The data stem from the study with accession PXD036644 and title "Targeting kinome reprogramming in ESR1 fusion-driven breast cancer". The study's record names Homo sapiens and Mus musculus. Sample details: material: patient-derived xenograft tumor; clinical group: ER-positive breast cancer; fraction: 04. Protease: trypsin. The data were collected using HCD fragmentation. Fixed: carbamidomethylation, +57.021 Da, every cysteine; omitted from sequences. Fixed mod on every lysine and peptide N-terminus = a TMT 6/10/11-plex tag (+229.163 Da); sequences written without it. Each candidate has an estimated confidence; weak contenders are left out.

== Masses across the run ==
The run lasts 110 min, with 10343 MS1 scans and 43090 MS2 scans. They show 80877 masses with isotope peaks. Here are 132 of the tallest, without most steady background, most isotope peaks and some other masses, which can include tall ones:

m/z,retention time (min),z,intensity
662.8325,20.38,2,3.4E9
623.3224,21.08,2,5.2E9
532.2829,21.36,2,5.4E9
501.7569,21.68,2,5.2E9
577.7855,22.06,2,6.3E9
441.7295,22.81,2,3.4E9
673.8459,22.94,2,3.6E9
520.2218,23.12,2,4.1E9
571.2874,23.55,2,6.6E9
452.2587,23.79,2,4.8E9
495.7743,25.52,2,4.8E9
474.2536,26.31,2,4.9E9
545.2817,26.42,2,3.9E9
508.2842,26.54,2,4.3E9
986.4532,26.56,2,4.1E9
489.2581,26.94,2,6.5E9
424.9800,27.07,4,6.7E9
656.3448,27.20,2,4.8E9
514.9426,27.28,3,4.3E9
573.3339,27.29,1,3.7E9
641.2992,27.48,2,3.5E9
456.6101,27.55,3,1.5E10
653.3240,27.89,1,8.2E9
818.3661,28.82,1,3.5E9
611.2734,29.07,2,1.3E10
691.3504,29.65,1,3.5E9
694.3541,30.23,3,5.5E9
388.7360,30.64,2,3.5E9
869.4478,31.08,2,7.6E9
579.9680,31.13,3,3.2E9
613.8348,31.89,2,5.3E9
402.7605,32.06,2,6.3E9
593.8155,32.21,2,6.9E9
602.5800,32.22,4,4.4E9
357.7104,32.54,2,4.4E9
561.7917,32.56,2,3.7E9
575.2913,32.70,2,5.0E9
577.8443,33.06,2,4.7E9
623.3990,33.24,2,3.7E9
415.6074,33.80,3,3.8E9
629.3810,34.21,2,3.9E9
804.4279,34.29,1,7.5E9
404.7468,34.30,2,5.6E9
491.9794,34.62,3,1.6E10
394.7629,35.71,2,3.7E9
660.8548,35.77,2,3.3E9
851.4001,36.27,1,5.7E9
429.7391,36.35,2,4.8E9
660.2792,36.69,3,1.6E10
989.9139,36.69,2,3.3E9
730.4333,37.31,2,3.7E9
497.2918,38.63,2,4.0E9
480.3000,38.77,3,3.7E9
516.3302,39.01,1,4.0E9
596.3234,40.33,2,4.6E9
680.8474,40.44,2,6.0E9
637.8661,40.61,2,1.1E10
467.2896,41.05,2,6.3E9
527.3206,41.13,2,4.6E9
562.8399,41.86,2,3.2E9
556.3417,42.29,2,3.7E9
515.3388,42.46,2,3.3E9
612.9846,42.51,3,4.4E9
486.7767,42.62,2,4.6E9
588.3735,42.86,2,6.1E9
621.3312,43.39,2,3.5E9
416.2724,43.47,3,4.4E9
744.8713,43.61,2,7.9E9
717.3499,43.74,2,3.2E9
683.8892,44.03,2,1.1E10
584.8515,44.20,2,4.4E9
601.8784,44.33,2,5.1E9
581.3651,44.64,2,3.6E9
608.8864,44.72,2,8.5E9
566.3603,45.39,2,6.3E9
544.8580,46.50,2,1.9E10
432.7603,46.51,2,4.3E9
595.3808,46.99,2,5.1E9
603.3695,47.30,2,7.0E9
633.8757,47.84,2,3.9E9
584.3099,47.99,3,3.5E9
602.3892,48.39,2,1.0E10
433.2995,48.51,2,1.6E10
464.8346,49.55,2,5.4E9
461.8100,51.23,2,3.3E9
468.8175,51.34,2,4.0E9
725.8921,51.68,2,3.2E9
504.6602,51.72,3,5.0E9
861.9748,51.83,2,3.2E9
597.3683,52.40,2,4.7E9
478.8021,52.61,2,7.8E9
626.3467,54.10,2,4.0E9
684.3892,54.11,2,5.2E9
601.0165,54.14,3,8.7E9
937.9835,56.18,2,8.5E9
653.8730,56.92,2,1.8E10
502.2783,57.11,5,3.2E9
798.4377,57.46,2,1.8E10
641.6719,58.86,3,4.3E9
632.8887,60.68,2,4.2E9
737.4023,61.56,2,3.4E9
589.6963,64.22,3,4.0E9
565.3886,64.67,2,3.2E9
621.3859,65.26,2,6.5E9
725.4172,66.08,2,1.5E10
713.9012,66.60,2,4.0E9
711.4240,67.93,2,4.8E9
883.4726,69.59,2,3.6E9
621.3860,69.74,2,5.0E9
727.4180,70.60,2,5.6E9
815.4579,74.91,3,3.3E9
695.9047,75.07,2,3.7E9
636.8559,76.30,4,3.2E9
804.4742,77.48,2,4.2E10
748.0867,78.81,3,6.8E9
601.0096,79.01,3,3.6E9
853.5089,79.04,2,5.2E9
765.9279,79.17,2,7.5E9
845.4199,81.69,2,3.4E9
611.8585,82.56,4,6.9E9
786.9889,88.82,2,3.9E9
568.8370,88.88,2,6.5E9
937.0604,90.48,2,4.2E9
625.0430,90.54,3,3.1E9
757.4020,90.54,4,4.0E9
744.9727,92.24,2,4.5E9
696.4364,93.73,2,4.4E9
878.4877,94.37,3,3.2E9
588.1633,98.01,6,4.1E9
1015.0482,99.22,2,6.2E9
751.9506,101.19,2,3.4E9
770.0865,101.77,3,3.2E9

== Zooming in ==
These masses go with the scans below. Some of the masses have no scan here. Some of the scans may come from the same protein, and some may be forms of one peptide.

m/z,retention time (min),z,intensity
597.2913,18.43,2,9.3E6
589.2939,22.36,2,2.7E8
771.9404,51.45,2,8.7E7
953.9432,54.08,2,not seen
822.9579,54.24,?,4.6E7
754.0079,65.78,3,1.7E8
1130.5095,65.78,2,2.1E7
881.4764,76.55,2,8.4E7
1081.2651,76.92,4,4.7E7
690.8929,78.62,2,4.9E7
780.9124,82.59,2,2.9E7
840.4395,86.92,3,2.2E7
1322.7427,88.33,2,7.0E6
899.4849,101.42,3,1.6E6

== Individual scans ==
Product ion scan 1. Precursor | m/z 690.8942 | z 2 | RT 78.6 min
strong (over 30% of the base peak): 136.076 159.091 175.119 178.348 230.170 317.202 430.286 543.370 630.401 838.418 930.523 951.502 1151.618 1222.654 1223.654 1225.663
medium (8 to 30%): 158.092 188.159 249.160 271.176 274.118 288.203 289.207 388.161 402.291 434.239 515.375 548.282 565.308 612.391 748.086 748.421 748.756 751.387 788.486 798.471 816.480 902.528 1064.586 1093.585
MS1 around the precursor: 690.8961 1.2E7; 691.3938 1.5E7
Ion assignments: 175.119 -> y1, 288.203 -> y2, 565.308 -> y4, 751.387 -> y5, 838.418 -> y6, 951.502 -> y7, 1064.586 -> y8, 317.202 -> b1, 430.286 -> b2, 543.370 -> b3, 630.401 -> b4, 816.480 -> b5, 930.523 -> b6, 1093.585 -> b7, 158.092 -> y1-NH3, 271.176 -> y2-NH3, 434.239 -> y3-NH3, 548.282 -> y4-NH3, 612.391 -> b4-H2O, 798.471 -> b5-H2O, 289.207 -> a1, 402.291 -> a2, 515.375 -> a3, 788.486 -> a5, 902.528 -> a6, 274.118 -> SW internal, 388.161 -> SWN internal, 136.076 -> imm. Y, 159.091 -> imm. W, 230.170 -> whole tag
Peptide: SLISWNYLR [secure]
Protein: Microtubule-actin cross-linking factor 1, isoforms 1/2/3/4/5 (MACF1, Q9UPN3, Homo sapiens)

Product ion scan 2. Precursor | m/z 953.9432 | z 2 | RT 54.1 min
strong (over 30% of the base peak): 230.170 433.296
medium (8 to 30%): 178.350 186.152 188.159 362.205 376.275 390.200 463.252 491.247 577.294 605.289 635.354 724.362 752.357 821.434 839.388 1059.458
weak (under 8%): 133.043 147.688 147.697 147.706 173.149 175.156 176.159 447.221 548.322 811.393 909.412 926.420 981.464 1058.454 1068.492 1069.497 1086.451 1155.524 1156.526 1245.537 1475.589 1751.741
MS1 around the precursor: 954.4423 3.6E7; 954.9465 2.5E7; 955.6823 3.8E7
Ion assignments: 376.275 -> y1, 433.296 -> y2, 548.322 -> y3, 635.354 -> y4, 821.434 -> y5, 981.464 -> y6, 1068.492 -> y7, 1155.524 -> y8, 390.200 -> b1, 491.247 -> b2, 605.289 -> b3, 752.357 -> b4, 839.388 -> b5, 926.420 -> b6, 1086.451 -> b7, 362.205 -> a1, 463.252 -> a2, 577.294 -> a3, 724.362 -> a4, 811.393 -> a5, 1058.454 -> a7, 133.043 -> imm. C(cam), 230.170 -> whole tag, 1069.497 -> y7 isotope, 1156.526 -> y8 isotope
Peptide: CTNFSSCWSDGK [secure]
Protein: Microtubule-actin cross-linking factor 1, isoforms 1/2/3/4/5 (MACF1, Q9UPN3, Homo sapiens)

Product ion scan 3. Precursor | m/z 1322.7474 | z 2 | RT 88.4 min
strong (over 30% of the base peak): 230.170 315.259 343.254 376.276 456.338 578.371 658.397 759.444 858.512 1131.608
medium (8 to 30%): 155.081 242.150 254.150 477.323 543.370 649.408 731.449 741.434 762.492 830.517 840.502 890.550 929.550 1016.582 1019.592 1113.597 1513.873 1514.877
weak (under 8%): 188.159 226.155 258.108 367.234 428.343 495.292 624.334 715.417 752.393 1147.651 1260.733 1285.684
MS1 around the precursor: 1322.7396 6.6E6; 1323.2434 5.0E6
Ion assignments: 376.276 -> y1, 477.323 -> y2, 578.371 -> y3, 649.408 -> y4, 762.492 -> y5, 890.550 -> y6, 1019.592 -> y7, 1147.651 -> y8, 1260.733 -> y9, 1513.873 -> y12, 343.254 -> b1, 456.338 -> b2, 543.370 -> b3, 658.397 -> b4, 759.444 -> b5, 858.512 -> b6, 929.550 -> b7, 1016.582 -> b8, 1131.608 -> b9, 1285.684 -> b11, 741.434 -> b5-H2O, 840.502 -> b6-H2O, 1113.597 -> b9-H2O, 315.259 -> a1, 428.343 -> a2, 731.449 -> a5, 830.517 -> a6, 155.081 -> PG internal, 242.150 -> LQ internal, 254.150 -> PGV internal, 258.108 -> QE internal, 367.234 -> PGVL internal, 495.292 -> PGVLQ internal, 624.334 -> PGVLQE internal, 230.170 -> whole tag, 1514.877 -> y12 isotope
Peptide: LLSDTVASDPGVLQEQLATTK [secure]
Protein: Microtubule-actin cross-linking factor 1, isoforms 1/2/3/4/5 (MACF1, Q9UPN3, Homo sapiens)

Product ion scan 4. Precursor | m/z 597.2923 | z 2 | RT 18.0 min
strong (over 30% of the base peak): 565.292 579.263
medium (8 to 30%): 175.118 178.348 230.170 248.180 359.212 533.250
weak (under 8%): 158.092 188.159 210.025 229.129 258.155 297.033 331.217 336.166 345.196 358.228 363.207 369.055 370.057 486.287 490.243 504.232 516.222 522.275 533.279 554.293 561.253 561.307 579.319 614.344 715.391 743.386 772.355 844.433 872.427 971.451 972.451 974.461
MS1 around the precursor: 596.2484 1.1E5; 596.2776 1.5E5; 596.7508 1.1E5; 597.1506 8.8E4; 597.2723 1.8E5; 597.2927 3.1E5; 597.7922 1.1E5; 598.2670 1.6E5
Ion assignments: 175.118 -> y1, 358.228 -> b1, 486.287 -> b2, 614.344 -> b3, 743.386 -> b4, 872.427 -> b5, 158.092 -> y1-NH3, 258.155 -> y2-CH4SO, 772.355 -> y6-CH4SO, 715.391 -> a4, 844.433 -> a5, 565.292 -> precursor-CH4SO²⁺, 230.170 -> whole tag
Peptide: QQQEEM(+15.99)R [probable]
Protein: Microtubule-actin cross-linking factor 1, isoforms 1/2/3/4/5 (MACF1, Q9UPN3, Homo sapiens) (or a close relative)

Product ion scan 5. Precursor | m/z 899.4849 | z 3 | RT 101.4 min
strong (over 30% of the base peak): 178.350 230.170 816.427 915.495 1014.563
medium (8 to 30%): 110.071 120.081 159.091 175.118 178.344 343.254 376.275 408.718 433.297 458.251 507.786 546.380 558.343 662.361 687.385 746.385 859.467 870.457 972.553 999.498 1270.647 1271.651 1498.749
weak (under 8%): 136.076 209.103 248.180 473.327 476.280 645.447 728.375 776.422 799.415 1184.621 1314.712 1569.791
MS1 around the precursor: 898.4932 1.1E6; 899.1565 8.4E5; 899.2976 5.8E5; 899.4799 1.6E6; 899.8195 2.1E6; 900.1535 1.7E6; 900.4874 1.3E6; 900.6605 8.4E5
Ion assignments: 175.118 -> y1, 476.280 -> y4, 662.361 -> y5, 799.415 -> y6, 870.457 -> y7, 999.498 -> y8, 1270.647 -> y11, 1498.749 -> y13, 1569.791 -> y14, 343.254 -> b1, 558.343 -> b3, 687.385 -> b4, 816.427 -> b5, 915.495 -> b6, 1014.563 -> b7, 209.103 -> AH internal, 110.071 -> imm. H, 159.091 -> imm. W, 230.170 -> whole tag, 1271.651 -> y11 isotope
Peptide: LSQEEVVLADLSALEAHWSTLR [secure]
Protein: Microtubule-actin cross-linking factor 1, isoforms 1/2/3/4/5 (MACF1, Q9UPN3, Homo sapiens)

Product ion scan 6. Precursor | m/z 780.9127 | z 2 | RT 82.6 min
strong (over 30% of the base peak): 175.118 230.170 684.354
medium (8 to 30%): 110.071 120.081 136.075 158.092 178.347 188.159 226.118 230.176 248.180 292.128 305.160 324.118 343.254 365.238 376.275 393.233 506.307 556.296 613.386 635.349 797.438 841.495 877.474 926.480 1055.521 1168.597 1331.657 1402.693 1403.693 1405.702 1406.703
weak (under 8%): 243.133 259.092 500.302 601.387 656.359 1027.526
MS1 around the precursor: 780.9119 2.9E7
Ion assignments: 175.118 -> y1, 506.307 -> y4, 635.349 -> y5, 877.474 -> y7, 393.233 -> b1, 556.296 -> b2, 684.354 -> b3, 797.438 -> b4, 926.480 -> b5, 1055.521 -> b6, 1168.597 -> b7, 158.092 -> y1-NH3, 305.160 -> y2-NH3, 365.238 -> a1, 656.359 -> a3, 1027.526 -> a6, 243.133 -> LE internal, 259.092 -> EE internal, 292.128 -> YQ internal, 120.081 -> imm. F, 136.075 -> imm. Y, 230.170 -> whole tag
Peptide: YYQLEELAFR [secure]
Protein: Microtubule-actin cross-linking factor 1, isoforms 1/2/3/4/5 (MACF1, Q9UPN3, Homo sapiens)

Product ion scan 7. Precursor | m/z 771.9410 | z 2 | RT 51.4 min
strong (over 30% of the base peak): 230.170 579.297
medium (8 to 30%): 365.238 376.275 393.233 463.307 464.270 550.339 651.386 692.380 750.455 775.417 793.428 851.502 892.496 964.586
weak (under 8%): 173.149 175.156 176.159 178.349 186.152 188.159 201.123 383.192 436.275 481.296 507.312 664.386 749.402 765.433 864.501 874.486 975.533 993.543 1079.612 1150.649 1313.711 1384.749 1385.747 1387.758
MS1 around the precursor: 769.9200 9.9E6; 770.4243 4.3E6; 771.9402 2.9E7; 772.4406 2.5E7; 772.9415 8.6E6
Ion assignments: 376.275 -> y1, 463.307 -> y2, 550.339 -> y3, 651.386 -> y4, 750.455 -> y5, 851.502 -> y6, 964.586 -> y7, 1079.612 -> y8, 1150.649 -> y9, 393.233 -> b1, 464.270 -> b2, 579.297 -> b3, 692.380 -> b4, 793.428 -> b5, 892.496 -> b6, 993.543 -> b7, 775.417 -> b5-H2O, 874.486 -> b6-H2O, 975.533 -> b7-H2O, 365.238 -> a1, 436.275 -> a2, 664.386 -> a4, 765.433 -> a5, 864.501 -> a6, 201.123 -> TV internal, 230.170 -> whole tag
Peptide: YADITVTSSK [secure]
Protein: Microtubule-actin cross-linking factor 1, isoforms 1/2/3/4/5 (MACF1, Q9UPN3, Homo sapiens)

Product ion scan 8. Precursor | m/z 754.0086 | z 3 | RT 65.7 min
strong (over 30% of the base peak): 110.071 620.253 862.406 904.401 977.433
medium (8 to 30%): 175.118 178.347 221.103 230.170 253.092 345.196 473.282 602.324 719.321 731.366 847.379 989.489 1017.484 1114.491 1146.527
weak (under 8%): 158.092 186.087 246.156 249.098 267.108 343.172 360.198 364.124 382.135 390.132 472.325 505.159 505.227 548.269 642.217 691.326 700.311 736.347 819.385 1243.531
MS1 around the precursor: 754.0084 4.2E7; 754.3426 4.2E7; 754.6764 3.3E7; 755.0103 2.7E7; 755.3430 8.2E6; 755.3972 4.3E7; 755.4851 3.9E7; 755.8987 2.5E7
Ion assignments: 175.118 -> y1, 246.156 -> y2, 360.198 -> y3, 473.282 -> y4, 602.324 -> y5, 731.366 -> y6, 862.406 -> y7, 977.433 -> y8, 1114.491 -> y9, 1243.531 -> y10, 345.196 -> b1, 505.227 -> b2, 620.253 -> b3, 719.321 -> b4, 847.379 -> b5, 904.401 -> b6, 1017.484 -> b7, 1146.527 -> b8, 158.092 -> y1-NH3, 343.172 -> y3-NH3, 691.326 -> a4, 819.385 -> a5, 989.489 -> a7, 186.087 -> QG internal, 249.098 -> EH-H2O internal, 253.092 -> HD internal, 267.108 -> EH internal, 364.124 -> EHD-H2O internal, 382.135 -> EHD internal, 390.132 -> MEE internal, 505.159 -> DMEE internal, 110.071 -> imm. H, 230.170 -> whole tag
Peptide: DCDVQGLEHDMEEINAR [secure]
Protein: Microtubule-actin cross-linking factor 1, isoforms 1/2/3/4/5 (MACF1, Q9UPN3, Homo sapiens)

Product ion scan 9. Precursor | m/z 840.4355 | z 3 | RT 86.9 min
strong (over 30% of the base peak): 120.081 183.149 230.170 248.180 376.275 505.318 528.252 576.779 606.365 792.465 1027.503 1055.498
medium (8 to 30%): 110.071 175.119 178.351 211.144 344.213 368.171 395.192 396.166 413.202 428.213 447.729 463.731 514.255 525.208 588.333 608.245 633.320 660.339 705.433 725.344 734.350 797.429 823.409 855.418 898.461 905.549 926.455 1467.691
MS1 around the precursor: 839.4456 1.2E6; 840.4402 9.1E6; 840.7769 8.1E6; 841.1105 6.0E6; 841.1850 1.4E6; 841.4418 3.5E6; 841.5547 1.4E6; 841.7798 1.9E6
Ion assignments: 376.275 -> y1, 505.318 -> y2, 606.365 -> y3, 705.433 -> y4, 792.465 -> y5, 905.549 -> y6, 797.429 -> y12²⁺, 855.418 -> b5, 428.213 -> b5²⁺, 926.455 -> b6, 463.731 -> b6²⁺, 1055.498 -> b7, 528.252 -> b7²⁺, 576.779 -> b8²⁺, 633.320 -> b9²⁺, 1467.691 -> b11, 734.350 -> b11²⁺, 344.213 -> y4-H2O²⁺, 725.344 -> b11-H2O²⁺, 898.461 -> a6, 1027.503 -> a7, 183.149 -> PI-CO internal, 211.144 -> PI internal, 413.202 -> PISD internal, 110.071 -> imm. H, 120.081 -> imm. F, 230.170 -> whole tag
Peptide: Q(-17.03)FHETAEPISDFLSVTEK [favoured]
Protein: Microtubule-actin cross-linking factor 1, isoforms 1/2/3/4/5 (MACF1, Q9UPN3, Homo sapiens), if the peptide is right

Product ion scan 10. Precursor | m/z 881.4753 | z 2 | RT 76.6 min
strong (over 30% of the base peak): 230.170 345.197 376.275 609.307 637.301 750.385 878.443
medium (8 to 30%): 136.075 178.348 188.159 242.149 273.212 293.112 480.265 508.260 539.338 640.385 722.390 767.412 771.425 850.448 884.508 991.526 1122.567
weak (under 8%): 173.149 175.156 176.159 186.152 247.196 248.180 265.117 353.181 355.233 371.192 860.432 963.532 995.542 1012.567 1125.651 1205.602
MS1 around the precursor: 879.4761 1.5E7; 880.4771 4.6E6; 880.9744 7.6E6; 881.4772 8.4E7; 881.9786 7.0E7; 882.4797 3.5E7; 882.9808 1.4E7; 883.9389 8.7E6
Ion assignments: 376.275 -> y1, 539.338 -> y2, 640.385 -> y3, 771.425 -> y4, 884.508 -> y5, 1012.567 -> y6, 1125.651 -> y7, 345.197 -> b1, 508.260 -> b2, 637.301 -> b3, 750.385 -> b4, 878.443 -> b5, 991.526 -> b6, 1122.567 -> b7, 995.542 -> y6-NH3, 860.432 -> b5-H2O, 1205.602 -> b8-H2O, 480.265 -> a2, 609.307 -> a3, 722.390 -> a4, 850.448 -> a5, 963.532 -> a6, 242.149 -> LQ internal, 265.117 -> TY internal, 293.112 -> YE internal, 353.181 -> ELQ-H2O internal, 355.233 -> LQL internal, 371.192 -> ELQ internal, 136.075 -> imm. Y, 230.170 -> whole tag
Peptide: DYELQLMTYK [secure]
Protein: Microtubule-actin cross-linking factor 1, isoforms 1/2/3/4/5 (MACF1, Q9UPN3, Homo sapiens)

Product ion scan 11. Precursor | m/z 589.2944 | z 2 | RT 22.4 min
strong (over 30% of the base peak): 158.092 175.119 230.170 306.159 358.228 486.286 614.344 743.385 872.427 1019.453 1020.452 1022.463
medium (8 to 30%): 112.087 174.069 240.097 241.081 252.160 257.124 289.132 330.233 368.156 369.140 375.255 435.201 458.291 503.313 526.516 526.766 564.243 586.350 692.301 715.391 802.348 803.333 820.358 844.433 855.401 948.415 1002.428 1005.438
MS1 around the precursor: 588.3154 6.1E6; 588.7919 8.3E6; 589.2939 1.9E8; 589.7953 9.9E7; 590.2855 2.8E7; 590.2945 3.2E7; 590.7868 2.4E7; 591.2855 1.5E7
Compared with scan 4, this peptide measures about 16.00 Da lighter. Recurring here: scan 4's b1, b2, b3, b4, b5 and y1.
Ion assignments: 175.119 -> y1, 306.159 -> y2, 435.201 -> y3, 564.243 -> y4, 692.301 -> y5, 820.358 -> y6, 358.228 -> b1, 486.286 -> b2, 614.344 -> b3, 743.385 -> b4, 872.427 -> b5, 158.092 -> y1-NH3, 289.132 -> y2-NH3, 802.348 -> y6-H2O, 803.333 -> y6-NH3, 855.401 -> b5-NH3, 330.233 -> a1, 458.291 -> a2, 586.350 -> a3, 715.391 -> a4, 844.433 -> a5, 257.124 -> QQ internal, 112.087 -> imm. R-NH3, 230.170 -> whole tag
Peptide: QQQEEMR [secure]
Protein: Microtubule-actin cross-linking factor 1, isoforms 1/2/3/4/5 (MACF1, Q9UPN3, Homo sapiens) (or a close relative)

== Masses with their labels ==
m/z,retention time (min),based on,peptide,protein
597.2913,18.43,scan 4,QQQEEM(+15.99)R,MACF1 (or a close relative)
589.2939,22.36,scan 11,QQQEEMR,MACF1 (or a close relative)
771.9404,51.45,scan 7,YADITVTSSK,MACF1
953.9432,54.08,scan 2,CTNFSSCWSDGK,MACF1
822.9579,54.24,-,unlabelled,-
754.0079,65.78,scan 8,DCDVQGLEHDMEEINAR,MACF1
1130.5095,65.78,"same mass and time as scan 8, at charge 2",DCDVQGLEHDMEEINAR,MACF1
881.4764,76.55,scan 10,DYELQLMTYK,MACF1
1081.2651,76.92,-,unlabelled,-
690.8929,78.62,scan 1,SLISWNYLR,MACF1
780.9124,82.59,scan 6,YYQLEELAFR,MACF1
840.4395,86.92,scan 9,Q(-17.03)FHETAEPISDFLSVTEK (uncertain),"MACF1, if the peptide is right"
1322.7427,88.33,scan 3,LLSDTVASDPGVLQEQLATTK,MACF1
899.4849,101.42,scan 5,LSQEEVVLADLSALEAHWSTLR,MACF1

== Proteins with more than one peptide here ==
- Scans 1, 2, 3, 4, 5, 6, 7, 8, 10 and 11: 9 peptides of Microtubule-actin cross-linking factor 1, isoforms 1/2/3/4/5 (MACF1, Q9UPN3, Homo sapiens). These scans cover residues 216-227, 499-508, 956-964, 1180-1201, 1349-1358, 4025-4045, 5308-5324, 5543-5552 and 5818-5824 of its 7388 residues. 1 of the peptides could also come from a close relative. Scan 9 may belong here too.